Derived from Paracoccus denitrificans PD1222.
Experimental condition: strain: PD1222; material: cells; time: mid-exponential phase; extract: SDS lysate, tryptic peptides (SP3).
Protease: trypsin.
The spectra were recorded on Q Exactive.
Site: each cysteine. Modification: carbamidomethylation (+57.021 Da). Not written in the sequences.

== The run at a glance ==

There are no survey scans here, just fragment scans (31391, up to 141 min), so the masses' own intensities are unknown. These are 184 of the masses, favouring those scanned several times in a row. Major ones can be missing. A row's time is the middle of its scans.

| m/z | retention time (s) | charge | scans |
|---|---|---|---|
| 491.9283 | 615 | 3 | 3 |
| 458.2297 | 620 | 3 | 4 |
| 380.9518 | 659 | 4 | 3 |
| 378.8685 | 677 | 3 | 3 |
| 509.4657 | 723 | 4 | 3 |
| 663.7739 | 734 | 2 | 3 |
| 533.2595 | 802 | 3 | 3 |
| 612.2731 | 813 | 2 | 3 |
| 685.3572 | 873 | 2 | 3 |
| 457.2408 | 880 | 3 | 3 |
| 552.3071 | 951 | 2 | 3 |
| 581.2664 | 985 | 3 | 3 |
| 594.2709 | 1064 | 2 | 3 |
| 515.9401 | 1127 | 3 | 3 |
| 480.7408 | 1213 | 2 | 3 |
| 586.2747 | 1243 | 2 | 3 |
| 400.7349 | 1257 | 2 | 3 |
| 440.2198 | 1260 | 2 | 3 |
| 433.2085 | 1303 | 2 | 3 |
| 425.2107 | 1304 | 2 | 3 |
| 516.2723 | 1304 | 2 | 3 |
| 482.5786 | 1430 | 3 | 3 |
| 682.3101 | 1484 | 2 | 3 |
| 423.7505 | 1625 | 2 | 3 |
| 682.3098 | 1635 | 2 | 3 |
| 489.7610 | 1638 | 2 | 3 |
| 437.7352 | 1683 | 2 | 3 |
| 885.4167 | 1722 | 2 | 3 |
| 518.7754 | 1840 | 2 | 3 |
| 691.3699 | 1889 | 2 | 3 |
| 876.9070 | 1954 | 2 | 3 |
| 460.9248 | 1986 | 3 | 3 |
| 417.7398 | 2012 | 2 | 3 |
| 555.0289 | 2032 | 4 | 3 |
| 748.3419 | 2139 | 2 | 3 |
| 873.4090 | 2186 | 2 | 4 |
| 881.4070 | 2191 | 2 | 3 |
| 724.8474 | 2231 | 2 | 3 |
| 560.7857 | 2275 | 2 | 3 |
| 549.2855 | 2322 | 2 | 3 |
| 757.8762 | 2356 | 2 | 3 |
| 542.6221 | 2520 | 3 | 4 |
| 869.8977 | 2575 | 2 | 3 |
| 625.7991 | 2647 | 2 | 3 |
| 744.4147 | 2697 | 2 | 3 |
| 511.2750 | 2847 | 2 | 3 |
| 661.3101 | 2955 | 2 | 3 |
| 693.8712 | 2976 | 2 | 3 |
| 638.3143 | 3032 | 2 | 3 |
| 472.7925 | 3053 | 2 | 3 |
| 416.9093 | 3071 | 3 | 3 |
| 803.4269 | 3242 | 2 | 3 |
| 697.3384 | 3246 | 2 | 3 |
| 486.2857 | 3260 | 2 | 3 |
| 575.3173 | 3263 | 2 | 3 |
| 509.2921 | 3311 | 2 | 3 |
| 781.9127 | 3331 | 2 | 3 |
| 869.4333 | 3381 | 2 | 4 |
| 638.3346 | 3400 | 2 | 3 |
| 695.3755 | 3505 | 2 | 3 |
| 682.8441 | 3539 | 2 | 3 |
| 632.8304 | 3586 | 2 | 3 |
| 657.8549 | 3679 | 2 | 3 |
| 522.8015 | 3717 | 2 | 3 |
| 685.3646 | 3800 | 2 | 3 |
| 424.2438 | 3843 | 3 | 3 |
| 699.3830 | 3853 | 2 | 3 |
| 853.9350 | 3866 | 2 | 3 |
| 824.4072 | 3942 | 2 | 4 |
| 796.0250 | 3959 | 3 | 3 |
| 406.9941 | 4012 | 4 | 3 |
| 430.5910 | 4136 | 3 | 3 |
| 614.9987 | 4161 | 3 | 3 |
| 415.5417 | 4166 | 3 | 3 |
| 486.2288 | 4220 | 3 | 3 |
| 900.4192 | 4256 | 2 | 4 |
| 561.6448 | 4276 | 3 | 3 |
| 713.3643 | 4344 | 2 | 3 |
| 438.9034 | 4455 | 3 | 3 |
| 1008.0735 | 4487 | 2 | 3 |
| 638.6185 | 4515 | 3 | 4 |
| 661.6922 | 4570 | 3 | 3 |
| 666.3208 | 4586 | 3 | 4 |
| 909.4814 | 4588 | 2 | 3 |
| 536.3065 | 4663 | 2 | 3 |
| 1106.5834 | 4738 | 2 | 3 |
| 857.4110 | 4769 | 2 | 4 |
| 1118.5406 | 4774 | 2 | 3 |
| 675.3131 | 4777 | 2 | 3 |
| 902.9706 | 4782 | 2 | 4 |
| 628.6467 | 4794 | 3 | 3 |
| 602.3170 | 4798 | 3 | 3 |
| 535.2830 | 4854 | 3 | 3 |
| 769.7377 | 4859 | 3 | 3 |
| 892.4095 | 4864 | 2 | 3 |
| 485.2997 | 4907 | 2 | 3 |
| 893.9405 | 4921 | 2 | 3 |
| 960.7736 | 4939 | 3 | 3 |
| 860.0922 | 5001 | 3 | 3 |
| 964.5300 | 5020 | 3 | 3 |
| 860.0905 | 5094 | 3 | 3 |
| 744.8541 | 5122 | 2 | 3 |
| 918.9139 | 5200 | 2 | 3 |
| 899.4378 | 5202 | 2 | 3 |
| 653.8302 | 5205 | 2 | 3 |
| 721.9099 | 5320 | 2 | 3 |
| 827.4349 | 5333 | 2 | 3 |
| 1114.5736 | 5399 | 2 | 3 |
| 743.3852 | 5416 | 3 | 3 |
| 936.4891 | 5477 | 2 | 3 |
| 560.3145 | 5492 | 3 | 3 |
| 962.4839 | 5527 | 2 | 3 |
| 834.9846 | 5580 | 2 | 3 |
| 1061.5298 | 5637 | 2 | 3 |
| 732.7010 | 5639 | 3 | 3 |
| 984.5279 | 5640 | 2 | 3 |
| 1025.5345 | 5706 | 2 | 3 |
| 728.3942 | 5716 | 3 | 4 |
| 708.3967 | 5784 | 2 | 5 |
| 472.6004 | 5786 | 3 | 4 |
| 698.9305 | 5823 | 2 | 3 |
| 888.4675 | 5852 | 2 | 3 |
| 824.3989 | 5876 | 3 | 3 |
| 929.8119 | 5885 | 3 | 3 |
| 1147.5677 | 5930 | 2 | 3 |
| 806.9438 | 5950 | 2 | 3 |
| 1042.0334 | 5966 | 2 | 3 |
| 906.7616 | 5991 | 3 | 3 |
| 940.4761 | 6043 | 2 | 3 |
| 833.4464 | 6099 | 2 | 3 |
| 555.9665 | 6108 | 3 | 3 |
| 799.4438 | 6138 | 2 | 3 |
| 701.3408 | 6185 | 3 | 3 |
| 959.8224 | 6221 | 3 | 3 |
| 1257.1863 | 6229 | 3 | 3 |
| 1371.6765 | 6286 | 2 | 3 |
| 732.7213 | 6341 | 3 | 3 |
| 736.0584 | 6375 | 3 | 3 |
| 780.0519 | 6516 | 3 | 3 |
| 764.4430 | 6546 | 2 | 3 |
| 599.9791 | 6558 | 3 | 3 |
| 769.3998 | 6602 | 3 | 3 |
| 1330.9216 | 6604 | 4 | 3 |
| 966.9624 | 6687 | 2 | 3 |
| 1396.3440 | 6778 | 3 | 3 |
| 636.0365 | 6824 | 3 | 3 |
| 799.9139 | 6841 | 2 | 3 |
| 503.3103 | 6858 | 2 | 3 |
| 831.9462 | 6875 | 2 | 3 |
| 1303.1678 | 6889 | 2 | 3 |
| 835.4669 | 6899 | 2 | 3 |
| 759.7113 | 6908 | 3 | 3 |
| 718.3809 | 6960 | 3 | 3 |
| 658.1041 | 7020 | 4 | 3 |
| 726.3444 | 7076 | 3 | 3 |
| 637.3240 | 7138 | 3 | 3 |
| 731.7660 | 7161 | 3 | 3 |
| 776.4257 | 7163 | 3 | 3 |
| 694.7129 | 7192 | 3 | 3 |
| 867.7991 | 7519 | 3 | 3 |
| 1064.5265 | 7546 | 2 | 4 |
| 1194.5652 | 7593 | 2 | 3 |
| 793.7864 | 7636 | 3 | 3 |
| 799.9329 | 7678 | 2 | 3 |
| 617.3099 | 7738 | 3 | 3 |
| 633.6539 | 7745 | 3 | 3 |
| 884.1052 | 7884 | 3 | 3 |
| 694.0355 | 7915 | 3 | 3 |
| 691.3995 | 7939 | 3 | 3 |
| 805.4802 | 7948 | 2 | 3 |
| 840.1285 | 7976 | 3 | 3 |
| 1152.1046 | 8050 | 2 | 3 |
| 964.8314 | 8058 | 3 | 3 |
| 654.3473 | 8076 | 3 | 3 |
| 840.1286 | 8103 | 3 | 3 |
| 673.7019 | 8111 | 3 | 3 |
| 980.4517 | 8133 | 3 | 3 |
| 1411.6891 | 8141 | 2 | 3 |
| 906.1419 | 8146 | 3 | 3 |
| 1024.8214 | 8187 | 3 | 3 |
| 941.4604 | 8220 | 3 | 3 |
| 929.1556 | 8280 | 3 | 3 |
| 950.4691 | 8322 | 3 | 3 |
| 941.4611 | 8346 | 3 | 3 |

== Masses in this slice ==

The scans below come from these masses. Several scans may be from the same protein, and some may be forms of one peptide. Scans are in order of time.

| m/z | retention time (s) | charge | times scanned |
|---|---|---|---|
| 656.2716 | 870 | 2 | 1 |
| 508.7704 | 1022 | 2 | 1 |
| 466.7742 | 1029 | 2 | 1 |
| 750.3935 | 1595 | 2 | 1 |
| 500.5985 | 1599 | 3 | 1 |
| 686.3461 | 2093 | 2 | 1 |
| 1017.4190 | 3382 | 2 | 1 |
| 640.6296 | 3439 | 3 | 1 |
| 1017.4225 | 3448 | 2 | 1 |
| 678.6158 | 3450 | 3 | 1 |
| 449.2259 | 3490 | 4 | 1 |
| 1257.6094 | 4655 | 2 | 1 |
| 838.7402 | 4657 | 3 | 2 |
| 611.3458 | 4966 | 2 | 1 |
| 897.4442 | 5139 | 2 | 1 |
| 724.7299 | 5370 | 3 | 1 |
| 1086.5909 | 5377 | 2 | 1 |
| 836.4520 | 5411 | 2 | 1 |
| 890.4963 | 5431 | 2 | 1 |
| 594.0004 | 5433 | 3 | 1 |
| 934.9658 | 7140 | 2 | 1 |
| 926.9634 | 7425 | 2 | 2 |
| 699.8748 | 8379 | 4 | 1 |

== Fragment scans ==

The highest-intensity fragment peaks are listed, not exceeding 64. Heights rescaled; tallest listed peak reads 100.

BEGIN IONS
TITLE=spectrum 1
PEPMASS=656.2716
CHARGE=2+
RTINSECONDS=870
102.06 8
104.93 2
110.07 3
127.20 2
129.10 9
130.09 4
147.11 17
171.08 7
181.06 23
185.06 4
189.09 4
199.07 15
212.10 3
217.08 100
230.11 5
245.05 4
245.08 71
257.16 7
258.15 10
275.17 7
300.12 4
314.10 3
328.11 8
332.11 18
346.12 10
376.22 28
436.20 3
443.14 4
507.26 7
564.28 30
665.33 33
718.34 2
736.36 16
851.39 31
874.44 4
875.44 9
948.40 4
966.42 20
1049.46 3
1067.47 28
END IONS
Leading candidate: DETDDATGMTQK, 99%
Peak assignments:
102.06,Imm-E
129.10,y1-H2O
130.09,y1-NH3
147.11,y1
212.10,internal TQ-H2O
217.08,a2
230.11,internal TQ
245.08,b2
257.16,y2-H2O
258.15,y2-NH3
275.17,y2
314.10,internal TDD-H2O
328.11,b3-H2O
332.11,internal TDD
346.12,b3
376.22,y3
443.14,b4-H2O
507.26,y4
564.28,y5
665.33,y6
736.36,y7
851.39,y8
948.40,y9-H2O
966.42,y9
1049.46,y10-H2O
1067.47,y10

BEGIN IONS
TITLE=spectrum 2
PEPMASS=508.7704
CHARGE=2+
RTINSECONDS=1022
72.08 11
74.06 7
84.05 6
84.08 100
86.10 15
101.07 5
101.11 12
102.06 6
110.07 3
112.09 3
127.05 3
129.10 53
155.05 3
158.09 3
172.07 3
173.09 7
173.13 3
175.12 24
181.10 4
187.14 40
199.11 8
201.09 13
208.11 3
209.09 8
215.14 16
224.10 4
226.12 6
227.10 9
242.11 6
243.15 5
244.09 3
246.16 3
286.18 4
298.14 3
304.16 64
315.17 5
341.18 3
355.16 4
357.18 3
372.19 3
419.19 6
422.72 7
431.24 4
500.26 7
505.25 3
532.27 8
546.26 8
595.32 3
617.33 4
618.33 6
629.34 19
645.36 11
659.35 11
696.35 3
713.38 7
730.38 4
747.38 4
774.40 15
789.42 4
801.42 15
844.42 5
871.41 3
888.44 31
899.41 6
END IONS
Leading candidate: KNELIDER, 99%
Peak assignments:
84.05,Imm-E-H2O
84.08,Imm-K-NH3
86.10,Imm-L/I
101.11,a1
102.06,Imm-E
112.09,Imm-R-NH3
158.09,y1-NH3
175.12,y1
226.12,b2-NH3
243.15,b2
304.16,y2
355.16,b3-NH3
357.18,internal NEL
372.19,b3
419.19,y3
500.26,precursor-NH3(2+)
532.27,y4
645.36,y5
696.35,b6-NH3
713.38,b6
774.40,y6
871.41,y7-NH3
888.44,y7

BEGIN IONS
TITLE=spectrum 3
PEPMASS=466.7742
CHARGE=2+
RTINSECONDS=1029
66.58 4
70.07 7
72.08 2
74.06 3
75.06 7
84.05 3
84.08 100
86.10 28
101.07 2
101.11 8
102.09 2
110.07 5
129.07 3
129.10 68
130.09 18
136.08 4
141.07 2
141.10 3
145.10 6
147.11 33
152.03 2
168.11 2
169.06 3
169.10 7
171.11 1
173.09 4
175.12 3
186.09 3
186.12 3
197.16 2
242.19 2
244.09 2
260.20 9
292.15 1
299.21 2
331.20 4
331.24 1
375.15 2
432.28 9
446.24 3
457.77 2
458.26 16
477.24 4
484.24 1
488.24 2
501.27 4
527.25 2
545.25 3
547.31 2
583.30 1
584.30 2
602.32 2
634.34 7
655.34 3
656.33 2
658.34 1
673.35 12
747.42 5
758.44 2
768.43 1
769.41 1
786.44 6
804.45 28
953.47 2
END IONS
Leading candidate: KGLSDTALK, 99%
Peak assignments:
74.06,Imm-T
84.08,Imm-K-NH3
86.10,Imm-L/I
101.11,a1
129.10,y1-H2O
130.09,y1-NH3
145.10,internal TA-CO
147.11,y1
168.11,b2-H2O
169.10,b2-NH3
171.11,internal GL
173.09,internal TA
186.12,b2
242.19,y2-H2O
260.20,y2
299.21,b3
375.15,internal SDTA
432.28,y4
457.77,precursor-H2O(2+)
458.26,precursor-NH3(2+)
484.24,b5-NH3
501.27,b5
547.31,y5
584.30,b6-H2O
602.32,b6
634.34,y6
655.34,b7-H2O
656.33,b7-NH3
673.35,b7
747.42,y7
758.44,a8
768.43,b8-H2O
769.41,b8-NH3
786.44,b8
804.45,y8

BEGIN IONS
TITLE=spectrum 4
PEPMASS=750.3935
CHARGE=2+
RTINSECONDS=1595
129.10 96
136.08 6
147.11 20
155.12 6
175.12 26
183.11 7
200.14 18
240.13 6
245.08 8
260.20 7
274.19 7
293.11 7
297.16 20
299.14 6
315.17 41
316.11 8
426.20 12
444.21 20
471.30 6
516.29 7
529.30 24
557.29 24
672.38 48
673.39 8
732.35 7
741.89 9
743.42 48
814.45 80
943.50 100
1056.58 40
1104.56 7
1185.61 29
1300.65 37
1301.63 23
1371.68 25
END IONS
Leading candidate: KADEIEAAGVQNVR, 99%
Peak assignments:
175.12,y1
183.11,b2-NH3
200.14,b2
245.08,internal DE
274.19,y2
297.16,b3-H2O
315.17,b3
316.11,internal ADE
426.20,b4-H2O
444.21,b4
516.29,y4
529.30,a5
557.29,b5
672.38,y6
741.89,precursor-NH3(2+)
743.42,y7
814.45,y8
943.50,y9
1056.58,y10
1185.61,y11
1300.65,y12
1371.68,y13

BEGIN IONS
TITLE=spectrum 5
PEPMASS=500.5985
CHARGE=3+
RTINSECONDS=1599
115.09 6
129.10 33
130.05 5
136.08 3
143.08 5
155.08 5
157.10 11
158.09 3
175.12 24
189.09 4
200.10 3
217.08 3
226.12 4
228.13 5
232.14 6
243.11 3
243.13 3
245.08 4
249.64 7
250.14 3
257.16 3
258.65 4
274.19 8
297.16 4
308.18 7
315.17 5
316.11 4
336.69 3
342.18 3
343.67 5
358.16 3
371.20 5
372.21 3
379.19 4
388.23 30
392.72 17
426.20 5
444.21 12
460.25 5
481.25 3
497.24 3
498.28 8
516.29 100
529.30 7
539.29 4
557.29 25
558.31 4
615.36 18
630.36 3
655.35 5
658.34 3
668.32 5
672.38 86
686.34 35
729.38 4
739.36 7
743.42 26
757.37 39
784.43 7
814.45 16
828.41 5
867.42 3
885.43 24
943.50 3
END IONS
The same neutral mass as scan 4, at another charge and at about the same time. Recurring here: scan 4's b5, y1, y2, y4, y6, y7, y8 and y9.
Leading candidate: KADEIEAAGVQNVR, 99%
Peak assignments:
115.09,internal AA-CO
129.10,internal GV-CO
143.08,internal AA
157.10,internal GV
158.09,y1-NH3
175.12,y1
200.10,internal AAG
217.08,internal DE-CO
228.13,internal VQ
243.11,internal QN
243.13,internal EI
245.08,internal DE
257.16,y2-NH3
258.65,y4(2+)
274.19,y2
297.16,b3-H2O
308.18,y5(2+)
315.17,b3
316.11,internal ADE
336.69,y6(2+)
342.18,internal VQN
343.67,b6(2+)
358.16,internal DEI
371.20,y3-NH3
372.21,y7(2+)
379.19,b7(2+)
388.23,y3
426.20,b4-H2O
444.21,b4
498.28,y4-H2O
516.29,y4
529.30,a5
539.29,b5-H2O
557.29,b5
615.36,y5
655.35,y6-NH3
658.34,a6
668.32,b6-H2O
672.38,y6
686.34,b6
729.38,a7
739.36,b7-H2O
743.42,y7
757.37,b7
814.45,y8
828.41,b8
867.42,b9-H2O
885.43,b9
943.50,y9

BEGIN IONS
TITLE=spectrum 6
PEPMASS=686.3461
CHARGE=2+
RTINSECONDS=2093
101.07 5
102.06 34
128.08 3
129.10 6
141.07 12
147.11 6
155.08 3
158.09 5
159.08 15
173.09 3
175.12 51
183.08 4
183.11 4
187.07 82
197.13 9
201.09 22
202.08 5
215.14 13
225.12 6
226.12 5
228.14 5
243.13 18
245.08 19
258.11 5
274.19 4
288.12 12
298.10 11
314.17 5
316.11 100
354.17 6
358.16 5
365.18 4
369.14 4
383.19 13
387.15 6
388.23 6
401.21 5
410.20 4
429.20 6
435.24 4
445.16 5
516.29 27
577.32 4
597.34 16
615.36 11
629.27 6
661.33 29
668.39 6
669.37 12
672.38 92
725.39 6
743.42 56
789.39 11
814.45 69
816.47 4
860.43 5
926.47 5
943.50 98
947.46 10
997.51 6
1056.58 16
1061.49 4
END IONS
Against scan 4, the neutral mass is about 128.09 Da lighter. Shared peaks include scan 4's y1, y2, y4, y6, y7, y8, y9 and y10. Shifted by that mass: that scan's b3 to 187.07 (b2 here), b4 to 316.11 (b3 here), b5 to 429.20 (b4 here).
Leading candidate: ADEIEAAGVQNVR, 99%
Peak assignments:
101.07,Imm-Q
102.06,Imm-E
158.09,y1-NH3
159.08,a2
173.09,internal EA-CO
175.12,y1
183.08,internal EA-H2O
187.07,b2
201.09,internal EA
215.14,internal EI-CO
225.12,internal EI-H2O
228.14,internal VQ
243.13,internal EI
245.08,internal DE
274.19,y2
288.12,a3
298.10,b3-H2O
314.17,internal IEA
316.11,b3
358.16,internal DEI
388.23,y3
401.21,a4
429.20,b4
516.29,y4
615.36,y5
629.27,b6
672.38,y6
743.42,y7
814.45,y8
926.47,y9-NH3
943.50,y9
1056.58,y10

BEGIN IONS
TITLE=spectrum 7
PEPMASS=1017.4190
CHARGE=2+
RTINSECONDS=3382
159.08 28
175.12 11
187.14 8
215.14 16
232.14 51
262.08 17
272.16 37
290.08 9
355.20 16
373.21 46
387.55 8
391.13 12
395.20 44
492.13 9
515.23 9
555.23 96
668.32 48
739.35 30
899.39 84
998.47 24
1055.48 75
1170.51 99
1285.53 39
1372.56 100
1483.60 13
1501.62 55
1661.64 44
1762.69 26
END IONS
Leading candidate: SALTCESDDGVCALCYGR, 99%
Peak assignments:
159.08,b2
175.12,y1
187.14,internal LT-CO
215.14,internal LT
232.14,y2
262.08,internal TC
272.16,b3
290.08,internal CE
355.20,b4-H2O
373.21,b4
391.13,internal TCE
395.20,y3
515.23,b5-H2O
555.23,y4
668.32,y5
739.35,y6
899.39,y7
1055.48,y9
1170.51,y10
1285.53,y11
1372.56,y12
1483.60,y13-H2O
1501.62,y13
1661.64,y14
1762.69,y15

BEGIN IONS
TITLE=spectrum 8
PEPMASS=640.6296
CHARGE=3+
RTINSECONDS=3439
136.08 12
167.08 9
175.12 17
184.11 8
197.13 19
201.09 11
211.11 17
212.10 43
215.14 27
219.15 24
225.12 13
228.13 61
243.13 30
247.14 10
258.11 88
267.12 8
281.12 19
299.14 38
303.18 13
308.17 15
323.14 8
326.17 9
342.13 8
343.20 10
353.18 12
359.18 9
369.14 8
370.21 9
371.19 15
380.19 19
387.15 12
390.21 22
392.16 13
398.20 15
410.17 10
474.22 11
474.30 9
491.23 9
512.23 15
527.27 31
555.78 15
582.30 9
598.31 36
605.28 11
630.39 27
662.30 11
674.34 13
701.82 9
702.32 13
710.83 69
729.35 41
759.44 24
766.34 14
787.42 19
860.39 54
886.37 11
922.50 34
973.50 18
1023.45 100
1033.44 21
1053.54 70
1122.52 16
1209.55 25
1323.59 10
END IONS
Leading candidate: GAELEPNSVYMMAHSGAR, 99%
Peak assignments:
136.08,Imm-Y
175.12,y1
184.11,internal PN-CO
201.09,internal AE
212.10,internal PN
215.14,internal EL-CO
225.12,internal EL-H2O
243.13,internal EL
258.11,b3
281.12,internal PNS-H2O
299.14,internal PNS
303.18,y3
343.20,a4
353.18,b4-H2O
371.19,b4
390.21,y4
398.20,internal PNSV
512.23,y9(2+)
527.27,y5
598.31,y6
605.28,y11(2+)
662.30,y12(2+)
701.82,y13-H2O(2+)
702.32,y13-NH3(2+)
710.83,y13(2+)
729.35,y7
766.34,y14-H2O(2+)
860.39,y8
1023.45,y9
1122.52,y10
1209.55,y11
1323.59,y12
Probable co-eluting peptide: VQMYEGVVISR, charge 2, m/z 640.84; its peaks: b2 228.13, b3 359.18, y4 474.30, y6 630.39, y7 759.44, y8 922.50, y9 1053.54

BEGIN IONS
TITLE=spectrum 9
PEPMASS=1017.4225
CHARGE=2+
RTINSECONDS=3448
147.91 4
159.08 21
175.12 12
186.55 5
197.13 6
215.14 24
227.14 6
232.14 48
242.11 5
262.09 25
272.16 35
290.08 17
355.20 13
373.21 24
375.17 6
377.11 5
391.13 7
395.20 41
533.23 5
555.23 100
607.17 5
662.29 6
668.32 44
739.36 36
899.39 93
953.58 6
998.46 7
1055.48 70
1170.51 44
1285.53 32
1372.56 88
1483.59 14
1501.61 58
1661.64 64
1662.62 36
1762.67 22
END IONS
Same precursor as scan 7. The peaks in common include scan 7's y7, y9, y10, y11, y12, y13, y14 and y15.
Leading candidate: SALTCESDDGVCALCYGR, 99%
Peak assignments:
159.08,b2
175.12,y1
197.13,internal LT-H2O
215.14,internal LT
232.14,y2
262.09,internal TC
272.16,b3
290.08,internal CE
355.20,b4-H2O
373.21,b4
375.17,internal LTC
377.11,internal CES
391.13,internal TCE
395.20,y3
555.23,y4
668.32,y5
739.36,y6
899.39,y7
998.46,y8
1055.48,y9
1170.51,y10
1285.53,y11
1372.56,y12
1483.59,y13-H2O
1501.61,y13
1661.64,y14
1762.67,y15

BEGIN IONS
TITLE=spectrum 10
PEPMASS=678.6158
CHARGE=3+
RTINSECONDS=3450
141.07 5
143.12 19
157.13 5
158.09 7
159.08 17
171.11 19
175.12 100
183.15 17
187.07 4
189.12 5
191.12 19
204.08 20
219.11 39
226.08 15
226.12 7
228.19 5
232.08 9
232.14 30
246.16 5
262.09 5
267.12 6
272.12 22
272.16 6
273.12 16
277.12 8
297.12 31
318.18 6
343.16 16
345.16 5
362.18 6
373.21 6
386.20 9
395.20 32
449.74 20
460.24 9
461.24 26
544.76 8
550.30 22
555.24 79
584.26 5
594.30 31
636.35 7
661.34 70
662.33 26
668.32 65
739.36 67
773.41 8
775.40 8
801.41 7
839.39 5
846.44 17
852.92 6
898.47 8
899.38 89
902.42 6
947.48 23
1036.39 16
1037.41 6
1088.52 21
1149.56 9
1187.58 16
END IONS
Same neutral mass as scan 7, in a different charge state. The peaks in common include that scan's b4, y1, y2, y3, y4, y5, y6 and y7.
Leading candidate: SALTCESDDGVCALCYGR, 99%
Peak assignments:
141.07,b2-H2O
158.09,y1-NH3
159.08,b2
175.12,y1
204.08,internal CA-CO
232.08,internal CA
232.14,y2
262.09,internal TC
272.12,internal DGV
272.16,b3
345.16,internal CAL
373.21,b4
395.20,y3
555.24,y4
668.32,y5
739.36,y6
899.38,y7
1036.39,b10

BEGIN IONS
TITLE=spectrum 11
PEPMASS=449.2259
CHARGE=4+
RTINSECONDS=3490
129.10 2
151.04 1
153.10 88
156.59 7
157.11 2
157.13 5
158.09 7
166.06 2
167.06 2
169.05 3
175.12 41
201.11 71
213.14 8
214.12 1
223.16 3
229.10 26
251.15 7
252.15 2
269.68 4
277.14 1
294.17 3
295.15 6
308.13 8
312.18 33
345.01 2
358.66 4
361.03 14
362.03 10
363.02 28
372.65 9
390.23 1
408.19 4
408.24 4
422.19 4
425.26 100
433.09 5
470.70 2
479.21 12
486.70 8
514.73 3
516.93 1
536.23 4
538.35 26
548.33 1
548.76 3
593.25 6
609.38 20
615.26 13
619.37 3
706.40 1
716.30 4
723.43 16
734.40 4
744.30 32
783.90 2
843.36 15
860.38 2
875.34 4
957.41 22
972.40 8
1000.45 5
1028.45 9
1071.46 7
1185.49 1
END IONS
Leading candidate: PMPMRDDEVNAILHR, 90%
Peak assignments:
156.59,y2(2+)
157.11,y1-H2O
158.09,y1-NH3
175.12,y1
201.11,a2
213.14,y3(2+)
214.12,internal VN
223.16,internal LH-CO
229.10,b2
251.15,internal LH
269.68,y4(2+)
294.17,y2-H2O
295.15,y2-NH3
312.18,y2
408.24,y3-NH3
425.26,y3
486.70,b8(2+)
536.23,b9(2+)
538.35,y4
593.25,b10(2+)
609.38,y5
615.26,internal PMRDD
706.40,y6-NH3
723.43,y6
744.30,internal PMRDDE
972.40,b8
1071.46,b9

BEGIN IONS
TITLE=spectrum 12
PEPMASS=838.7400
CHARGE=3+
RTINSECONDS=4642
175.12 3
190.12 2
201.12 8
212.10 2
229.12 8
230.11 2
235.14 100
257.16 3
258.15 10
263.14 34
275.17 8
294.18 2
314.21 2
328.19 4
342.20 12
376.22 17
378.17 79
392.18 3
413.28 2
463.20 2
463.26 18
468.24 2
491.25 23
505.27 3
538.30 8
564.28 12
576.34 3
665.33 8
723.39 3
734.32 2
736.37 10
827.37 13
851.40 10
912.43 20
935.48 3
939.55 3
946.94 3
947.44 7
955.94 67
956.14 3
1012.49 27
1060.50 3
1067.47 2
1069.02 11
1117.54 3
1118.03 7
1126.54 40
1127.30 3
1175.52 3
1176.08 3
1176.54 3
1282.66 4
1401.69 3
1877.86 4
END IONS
Against scan 1, this peptide measures about 1202.67 Da heavier. Shared peaks include scan 1's y2, y3, y5, y6, y7, y8 and y10.
Leading candidate: YVDLISGISVRDETDDATGMTQK, 99%
Peak assignments:
201.12,internal IS
212.10,internal TQ-H2O
229.12,internal DL
230.11,internal TQ
235.14,a2
257.16,y2-H2O
258.15,y2-NH3
263.14,b2
275.17,y2
314.21,internal LIS
328.19,internal VDL
342.20,internal DLI
376.22,y3
378.17,b3
463.26,a4
491.25,b4
564.28,y5
665.33,y6
734.32,y13(2+)
736.37,y7
827.37,y15(2+)
851.40,y8
912.43,y17(2+)
946.94,y18-H2O(2+)
947.44,y18-NH3(2+)
955.94,y18(2+)
1012.49,y19(2+)
1067.47,y10
1069.02,y20(2+)
1117.54,y21-H2O(2+)
1118.03,y21-NH3(2+)
1126.54,y21(2+)
1176.08,y22(2+)

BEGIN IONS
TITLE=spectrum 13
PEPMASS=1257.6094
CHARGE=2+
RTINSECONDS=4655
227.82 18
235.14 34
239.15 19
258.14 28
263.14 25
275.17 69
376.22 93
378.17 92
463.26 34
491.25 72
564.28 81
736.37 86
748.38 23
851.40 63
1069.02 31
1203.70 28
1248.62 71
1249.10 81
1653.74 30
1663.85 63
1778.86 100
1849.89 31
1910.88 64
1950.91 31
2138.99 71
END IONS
Same neutral mass as scan 12, in a different charge state and at about the same time. Recurring here: that scan's b3, b4, y2, y3, y5, y7, y8 and y20(2+).
Leading candidate: YVDLISGISVRDETDDATGMTQK, 99%
Peak assignments:
235.14,a2
258.14,y2-NH3
263.14,b2
275.17,y2
376.22,y3
378.17,b3
463.26,a4
491.25,b4
564.28,y5
736.37,y7
748.38,b7
851.40,y8
1069.02,y20(2+)
1203.70,b11
1248.62,precursor-H2O(2+)
1249.10,precursor-NH3(2+)
1653.74,y15
1663.85,b15
1778.86,b16
1849.89,b17
1910.88,y18
1950.91,b18
2138.99,b20

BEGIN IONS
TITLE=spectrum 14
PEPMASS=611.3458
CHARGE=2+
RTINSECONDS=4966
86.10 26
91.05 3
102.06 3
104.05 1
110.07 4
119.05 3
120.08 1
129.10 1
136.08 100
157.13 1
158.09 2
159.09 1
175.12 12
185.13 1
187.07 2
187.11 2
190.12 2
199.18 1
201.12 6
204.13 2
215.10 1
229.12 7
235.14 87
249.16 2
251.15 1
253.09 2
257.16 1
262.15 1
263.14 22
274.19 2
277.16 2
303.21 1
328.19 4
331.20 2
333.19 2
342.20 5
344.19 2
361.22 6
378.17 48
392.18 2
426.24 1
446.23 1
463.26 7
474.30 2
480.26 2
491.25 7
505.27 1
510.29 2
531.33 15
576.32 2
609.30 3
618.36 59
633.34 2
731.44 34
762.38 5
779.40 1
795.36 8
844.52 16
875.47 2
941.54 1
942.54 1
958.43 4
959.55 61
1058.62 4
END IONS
Against scan 12, the neutral mass is about 1292.52 Da lighter. The peaks in common include that scan's b2, b3 and b4.
Leading candidate: YVDLISGISVR, 99%
Peak assignments:
86.10,Imm-L/I
136.08,Imm-Y
158.09,y1-NH3
175.12,y1
187.11,internal SV
201.12,internal IS
215.10,internal VD
229.12,internal DL
235.14,a2
257.16,y2-NH3
263.14,b2
274.19,y2
328.19,internal VDL
342.20,internal DLI
344.19,y3-NH3
361.22,y3
378.17,b3
463.26,a4
474.30,y4
491.25,b4
531.33,y5
618.36,y6
731.44,y7
844.52,y8
941.54,y9-H2O
942.54,y9-H2O M+1
959.55,y9
1058.62,y10

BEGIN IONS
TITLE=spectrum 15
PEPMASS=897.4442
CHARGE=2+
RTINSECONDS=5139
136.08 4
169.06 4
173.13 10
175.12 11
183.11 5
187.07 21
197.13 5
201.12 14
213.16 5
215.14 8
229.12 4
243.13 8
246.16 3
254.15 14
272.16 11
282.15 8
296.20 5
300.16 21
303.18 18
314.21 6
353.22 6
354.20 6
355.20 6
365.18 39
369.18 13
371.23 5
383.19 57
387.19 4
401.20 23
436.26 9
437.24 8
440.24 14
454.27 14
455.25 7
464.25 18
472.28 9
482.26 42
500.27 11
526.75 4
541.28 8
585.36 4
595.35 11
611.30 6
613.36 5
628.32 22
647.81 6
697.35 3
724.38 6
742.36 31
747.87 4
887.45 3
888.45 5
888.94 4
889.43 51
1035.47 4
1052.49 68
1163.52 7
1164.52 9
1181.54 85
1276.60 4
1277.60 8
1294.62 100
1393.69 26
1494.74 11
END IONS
Leading candidate: EGLTVLEYFNSTHGAR, 99%
Peak assignments:
136.08,Imm-Y
169.06,b2-H2O
173.13,internal TV-CO
175.12,y1
183.11,internal TV-H2O
187.07,b2
197.13,internal LT-H2O
201.12,internal TV
213.16,internal VL
215.14,internal LT
243.13,internal LE
246.16,y2
272.16,a3
282.15,b3-H2O
296.20,internal LTV-H2O
300.16,b3
303.18,y3
314.21,internal LTV
371.23,internal GLTV
383.19,b4-H2O
401.20,b4
440.24,y4
472.28,a5
482.26,b5-H2O
500.27,b5
526.75,y9(2+)
541.28,y5
585.36,a6
595.35,b6-H2O
613.36,b6
628.32,y6
647.81,y11(2+)
697.35,y12(2+)
724.38,b7-H2O
742.36,y7
747.87,y13(2+)
887.45,b8-H2O
888.94,precursor-NH3(2+)
889.43,y8
1035.47,y9-NH3
1052.49,y9
1163.52,y10-H2O
1164.52,y10-NH3
1181.54,y10
1276.60,y11-H2O
1277.60,y11-NH3
1294.62,y11
1393.69,y12
1494.74,y13

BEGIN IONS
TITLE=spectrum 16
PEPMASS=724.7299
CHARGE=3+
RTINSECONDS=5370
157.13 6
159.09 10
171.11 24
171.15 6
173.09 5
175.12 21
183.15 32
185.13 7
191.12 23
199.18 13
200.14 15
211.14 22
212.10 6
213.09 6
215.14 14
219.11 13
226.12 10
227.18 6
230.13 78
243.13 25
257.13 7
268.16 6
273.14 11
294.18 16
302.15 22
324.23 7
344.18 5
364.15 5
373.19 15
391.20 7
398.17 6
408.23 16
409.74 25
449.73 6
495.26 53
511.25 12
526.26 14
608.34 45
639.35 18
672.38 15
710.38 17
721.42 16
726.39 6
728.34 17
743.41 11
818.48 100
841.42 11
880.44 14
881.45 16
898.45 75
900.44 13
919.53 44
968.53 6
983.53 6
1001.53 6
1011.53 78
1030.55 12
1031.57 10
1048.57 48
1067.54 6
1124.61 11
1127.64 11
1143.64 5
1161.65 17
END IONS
Leading candidate: GLMAKPNGEIIETPIISNFK, 99%
Peak assignments:
171.11,b2
183.15,internal PI-CO
199.18,internal II-CO
200.14,internal AK
211.14,internal PI
212.10,internal PN
215.14,internal EI-CO
227.18,internal II
243.13,internal EI
294.18,y2
302.15,b3
324.23,internal PII
344.18,internal IET
373.19,b4
391.20,y3-NH3
398.17,internal PNGE
408.23,y3
409.74,y7(2+)
449.73,b9(2+)
495.26,y4
511.25,internal PNGEI
608.34,y5
721.42,y6
726.39,b14(2+)
818.48,y7
880.44,b9-H2O
898.45,b9
919.53,y8
983.53,a10
1011.53,b10
1030.55,y9-H2O
1048.57,y9
1124.61,b11
1143.64,y10-H2O
1161.65,y10

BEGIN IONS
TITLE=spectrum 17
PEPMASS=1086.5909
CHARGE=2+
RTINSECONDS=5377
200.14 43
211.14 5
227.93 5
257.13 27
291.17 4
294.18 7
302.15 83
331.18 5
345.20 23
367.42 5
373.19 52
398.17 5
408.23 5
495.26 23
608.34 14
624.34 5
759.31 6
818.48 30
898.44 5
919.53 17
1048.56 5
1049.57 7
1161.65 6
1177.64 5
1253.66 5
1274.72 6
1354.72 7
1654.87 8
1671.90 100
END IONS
Same neutral mass as scan 16, at another charge and at about the same time. The peaks in common include scan 16's y2, y3, y4, y5, y7, y8, y9 and y10.
Leading candidate: GLMAKPNGEIIETPIISNFK, 99%
Peak assignments:
200.14,internal AK
211.14,internal PI
294.18,y2
302.15,b3
331.18,internal MAK
345.20,a4
373.19,b4
398.17,internal PNGE
408.23,y3
495.26,y4
608.34,y5
818.48,y7
898.44,b9
919.53,y8
1048.56,y9
1049.57,y19-NH3(2+)
1161.65,y10
1253.66,b12
1274.72,y11
1354.72,b13
1654.87,y15-NH3
1671.90,y15

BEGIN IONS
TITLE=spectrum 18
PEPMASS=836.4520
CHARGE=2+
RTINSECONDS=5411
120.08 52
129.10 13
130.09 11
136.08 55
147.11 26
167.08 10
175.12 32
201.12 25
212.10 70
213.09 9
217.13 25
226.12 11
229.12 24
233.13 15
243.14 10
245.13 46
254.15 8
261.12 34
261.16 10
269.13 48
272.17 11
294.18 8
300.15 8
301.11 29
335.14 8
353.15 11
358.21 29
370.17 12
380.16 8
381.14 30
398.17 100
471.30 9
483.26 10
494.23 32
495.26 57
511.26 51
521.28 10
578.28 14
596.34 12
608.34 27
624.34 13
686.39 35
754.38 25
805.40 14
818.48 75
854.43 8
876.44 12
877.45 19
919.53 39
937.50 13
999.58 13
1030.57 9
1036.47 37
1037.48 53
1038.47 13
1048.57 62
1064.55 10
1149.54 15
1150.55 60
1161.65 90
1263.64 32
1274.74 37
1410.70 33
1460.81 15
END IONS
Against scan 17, the neutral mass is about 500.28 Da lighter. Recurring here: that scan's y2, y4, y5, y7, y8, y9, y10 and y11. Moved by the same mass: that scan's b9 to 398.17 (b4 here), b13 to 854.43 (b8 here).
Leading candidate: PNGEIIETPIISNFK, 99%
Peak assignments:
120.08,Imm-F
129.10,y1-H2O
130.09,y1-NH3
147.11,y1
201.12,internal IS
212.10,b2
243.14,internal EI
269.13,b3
294.18,y2
300.15,internal GEI
301.11,internal NGE
380.16,b4-H2O
381.14,b4-NH3
398.17,b4
483.26,a5
494.23,b5-NH3
495.26,y4
511.26,b5
596.34,a6
608.34,y5
624.34,b6
818.48,y7
854.43,b8
919.53,y8
1048.57,y9
1064.55,b10
1161.65,y10
1274.74,y11
1460.81,y13

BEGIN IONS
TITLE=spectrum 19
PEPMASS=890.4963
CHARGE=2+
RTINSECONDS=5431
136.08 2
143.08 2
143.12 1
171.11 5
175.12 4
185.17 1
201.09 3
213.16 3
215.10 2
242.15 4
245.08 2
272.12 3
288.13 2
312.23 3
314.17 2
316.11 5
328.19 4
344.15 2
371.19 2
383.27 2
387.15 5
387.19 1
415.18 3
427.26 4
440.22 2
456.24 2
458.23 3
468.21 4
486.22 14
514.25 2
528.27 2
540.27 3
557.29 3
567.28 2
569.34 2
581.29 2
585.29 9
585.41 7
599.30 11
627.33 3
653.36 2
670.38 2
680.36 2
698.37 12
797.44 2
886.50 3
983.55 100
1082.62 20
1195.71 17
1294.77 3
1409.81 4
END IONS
Leading candidate: VAAEDVLVPGEDVVIVR, 99%
Peak assignments:
143.08,internal AA
143.12,a2
171.11,b2
175.12,y1
185.17,internal VL-CO
201.09,internal AE
213.16,internal VL
215.10,internal DV
242.15,b3
245.08,internal ED
272.12,internal AAE
312.23,internal VLV
314.17,internal DVV
316.11,internal AED
328.19,internal DVL
344.15,internal EDV
371.19,b4
387.15,internal AAED
415.18,internal AEDV
427.26,internal DVLV
458.23,a5
468.21,b5-H2O
486.22,b5
557.29,a6
567.28,b6-H2O
585.29,b6
585.41,y5
670.38,a7
680.36,b7-H2O
698.37,b7
797.44,b8
886.50,y8
983.55,y9
1082.62,y10
1195.71,y11
1294.77,y12
1409.81,y13

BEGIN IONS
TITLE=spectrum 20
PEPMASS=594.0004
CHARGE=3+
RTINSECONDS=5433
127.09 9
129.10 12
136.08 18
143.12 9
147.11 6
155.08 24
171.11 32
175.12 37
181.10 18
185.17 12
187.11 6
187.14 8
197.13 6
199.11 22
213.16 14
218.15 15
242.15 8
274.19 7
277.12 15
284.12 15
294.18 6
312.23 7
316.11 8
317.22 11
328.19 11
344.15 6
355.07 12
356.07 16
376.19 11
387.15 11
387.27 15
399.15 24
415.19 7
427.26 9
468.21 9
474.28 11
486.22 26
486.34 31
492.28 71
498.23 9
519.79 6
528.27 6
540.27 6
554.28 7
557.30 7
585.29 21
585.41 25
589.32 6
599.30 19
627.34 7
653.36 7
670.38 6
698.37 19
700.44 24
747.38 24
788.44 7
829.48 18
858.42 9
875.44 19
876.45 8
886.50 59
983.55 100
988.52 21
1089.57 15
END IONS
The same neutral mass as scan 19, at another charge and at about the same time. Recurring here: that scan's b3, b5, b6, b7, y1, y5, y8 and y9.
Leading candidate: VAAEDVLVPGEDVVIVR, 99%
Peak assignments:
127.09,internal PG-CO
143.12,a2
155.08,internal PG
171.11,b2
175.12,y1
185.17,internal VL-CO
197.13,internal VP
213.16,internal VL
242.15,b3
274.19,y2
284.12,internal PGE
312.23,internal VLV
316.11,internal AED
328.19,internal DVL
344.15,internal EDV
387.27,y3
399.15,internal PGED
415.19,internal AEDV
427.26,internal DVLV
468.21,b5-H2O
486.22,b5
486.34,y4
492.28,y9(2+)
557.30,a6
585.29,b6
585.41,y5
670.38,a7
698.37,b7
700.44,y6
829.48,y7
886.50,y8
983.55,y9

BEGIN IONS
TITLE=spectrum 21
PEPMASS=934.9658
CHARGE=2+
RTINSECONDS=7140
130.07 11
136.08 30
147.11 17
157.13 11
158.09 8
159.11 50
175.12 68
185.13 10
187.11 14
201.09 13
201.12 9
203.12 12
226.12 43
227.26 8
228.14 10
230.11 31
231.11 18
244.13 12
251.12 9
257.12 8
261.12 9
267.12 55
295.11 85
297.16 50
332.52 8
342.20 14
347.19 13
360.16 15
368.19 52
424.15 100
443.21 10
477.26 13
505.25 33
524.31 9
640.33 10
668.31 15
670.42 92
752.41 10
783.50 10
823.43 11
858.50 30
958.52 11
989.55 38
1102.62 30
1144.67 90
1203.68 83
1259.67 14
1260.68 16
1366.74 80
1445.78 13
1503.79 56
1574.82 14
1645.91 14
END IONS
Leading candidate: M(ox)FEWDPYTLPIIAEK, 90%
Peak assignments:
136.08,Imm-Y
147.11,y1
231.11,b2-CH4SO
267.12,a2
295.11,b2
347.19,y3
360.16,b3-CH4SO
424.15,b3
524.31,y9(2+)
670.42,y6
783.50,y7
1144.67,y10
1445.78,y12
1574.82,y13

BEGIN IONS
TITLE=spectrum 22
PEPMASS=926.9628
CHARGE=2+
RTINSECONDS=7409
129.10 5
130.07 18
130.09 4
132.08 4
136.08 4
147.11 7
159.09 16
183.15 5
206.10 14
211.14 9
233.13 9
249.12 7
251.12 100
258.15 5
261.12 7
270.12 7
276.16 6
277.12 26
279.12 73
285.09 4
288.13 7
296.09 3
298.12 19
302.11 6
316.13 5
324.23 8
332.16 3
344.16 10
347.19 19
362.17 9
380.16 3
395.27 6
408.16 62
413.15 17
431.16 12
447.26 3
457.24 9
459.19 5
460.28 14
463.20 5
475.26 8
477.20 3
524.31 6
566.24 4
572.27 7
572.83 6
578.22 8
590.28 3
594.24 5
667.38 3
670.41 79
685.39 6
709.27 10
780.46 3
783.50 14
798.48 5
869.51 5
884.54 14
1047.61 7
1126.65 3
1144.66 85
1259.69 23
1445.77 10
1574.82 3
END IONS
Relative to scan 21, this peptide measures about 16.01 Da lighter. The peaks in common include scan 21's y1, y3, y6, y7, y9(2+), y10, y12 and y13. Moved by the same mass: that scan's b3 to 408.16.
Leading candidate: MFEWDPYTLPIIAEK, 99%
Peak assignments:
129.10,y1-H2O
130.09,y1-NH3
136.08,Imm-Y
147.11,y1
159.09,Imm-W
183.15,internal LP-CO
211.14,internal LP
233.13,internal PY-CO
249.12,internal FE-CO
251.12,a2
258.15,y2-H2O
261.12,internal PY
276.16,y2
277.12,internal FE
279.12,b2
288.13,internal EW-CO
298.12,internal EW-H2O
302.11,internal WD
316.13,internal EW
324.23,internal LPI
344.16,internal PYT-H2O
347.19,y3
362.17,internal PYT
380.16,a3
395.27,internal PIIA
408.16,b3
413.15,internal EWD-H2O
431.16,internal EWD
460.28,y4
463.20,internal FEW
475.26,internal PYTL
477.20,internal DPYT
524.31,y9(2+)
566.24,a4
572.83,y10(2+)
578.22,internal FEWD
594.24,b4
670.41,y6
685.39,internal PYTLPI
709.27,b5
783.50,y7
884.54,y8
1047.61,y9
1126.65,y10-H2O
1144.66,y10
1259.69,y11
1445.77,y12
1574.82,y13

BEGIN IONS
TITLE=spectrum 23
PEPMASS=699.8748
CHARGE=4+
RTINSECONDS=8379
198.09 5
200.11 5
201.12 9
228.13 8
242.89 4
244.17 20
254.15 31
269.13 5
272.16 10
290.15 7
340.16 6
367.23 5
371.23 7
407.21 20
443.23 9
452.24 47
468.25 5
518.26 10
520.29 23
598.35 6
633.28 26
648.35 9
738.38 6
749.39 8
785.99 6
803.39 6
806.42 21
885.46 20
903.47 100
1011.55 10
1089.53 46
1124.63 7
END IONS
Leading candidate: GTLVNIGEAVGIIAAQSIGEPGTQLTMR, 90%
Peak assignments:
201.12,internal SI
228.13,internal NI
244.17,a3
254.15,b3-H2O
272.16,b3
371.23,b4
407.21,y3
443.23,y8-H2O(2+)
452.24,y8(2+)
468.25,b5-NH3
520.29,y4
648.35,y5
749.39,y6
806.42,y7
885.46,y8-H2O
903.47,y8
1011.55,b11
1089.53,y10
1124.63,b12

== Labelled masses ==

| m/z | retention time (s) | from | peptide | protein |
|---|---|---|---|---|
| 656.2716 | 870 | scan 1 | DETDDATGMTQK | rpoC |
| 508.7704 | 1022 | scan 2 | KNELIDER | rpoC |
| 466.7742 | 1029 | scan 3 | KGLSDTALK | rpoC |
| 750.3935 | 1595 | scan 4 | KADEIEAAGVQNVR | rpoC |
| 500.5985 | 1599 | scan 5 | KADEIEAAGVQNVR | rpoC |
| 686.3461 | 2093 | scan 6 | ADEIEAAGVQNVR | rpoC |
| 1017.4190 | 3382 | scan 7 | SALTCESDDGVCALCYGR | rpoC |
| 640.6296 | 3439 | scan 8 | GAELEPNSVYMMAHSGAR | rpoC |
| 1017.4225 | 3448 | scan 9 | SALTCESDDGVCALCYGR | rpoC |
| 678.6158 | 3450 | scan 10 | SALTCESDDGVCALCYGR | rpoC |
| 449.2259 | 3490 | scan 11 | PMPMRDDEVNAILHR | nusG |
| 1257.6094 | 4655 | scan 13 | YVDLISGISVRDETDDATGMTQK | rpoC |
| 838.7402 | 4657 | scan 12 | YVDLISGISVRDETDDATGMTQK | rpoC |
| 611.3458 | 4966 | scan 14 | YVDLISGISVR | rpoC |
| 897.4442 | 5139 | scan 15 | EGLTVLEYFNSTHGAR | rpoC |
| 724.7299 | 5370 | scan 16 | GLMAKPNGEIIETPIISNFK | rpoC |
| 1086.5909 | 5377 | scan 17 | GLMAKPNGEIIETPIISNFK | rpoC |
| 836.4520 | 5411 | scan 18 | PNGEIIETPIISNFK | rpoC |
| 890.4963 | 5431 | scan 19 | VAAEDVLVPGEDVVIVR | rpoC |
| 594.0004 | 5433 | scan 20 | VAAEDVLVPGEDVVIVR | rpoC |
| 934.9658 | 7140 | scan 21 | M(ox)FEWDPYTLPIIAEK | rpoC |
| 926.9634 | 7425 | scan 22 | MFEWDPYTLPIIAEK | rpoC |
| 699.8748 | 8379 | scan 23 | GTLVNIGEAVGIIAAQSIGEPGTQLTMR | rpoC |

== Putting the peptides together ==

- Scans 1, 2, 3, 4, 5, 6, 7, 8, 9, 10, 12, 13, 14, 15, 16, 17, 18, 19, 20, 21, 22 and 23: 15 peptides of DNA-directed RNA polymerase subunit beta' (rpoC, A1B017). These scans cover residues 711-728, 742-786, 840-878, 881-898, 903-930, 1013-1027 and 1033-1055 of its 1402 residues.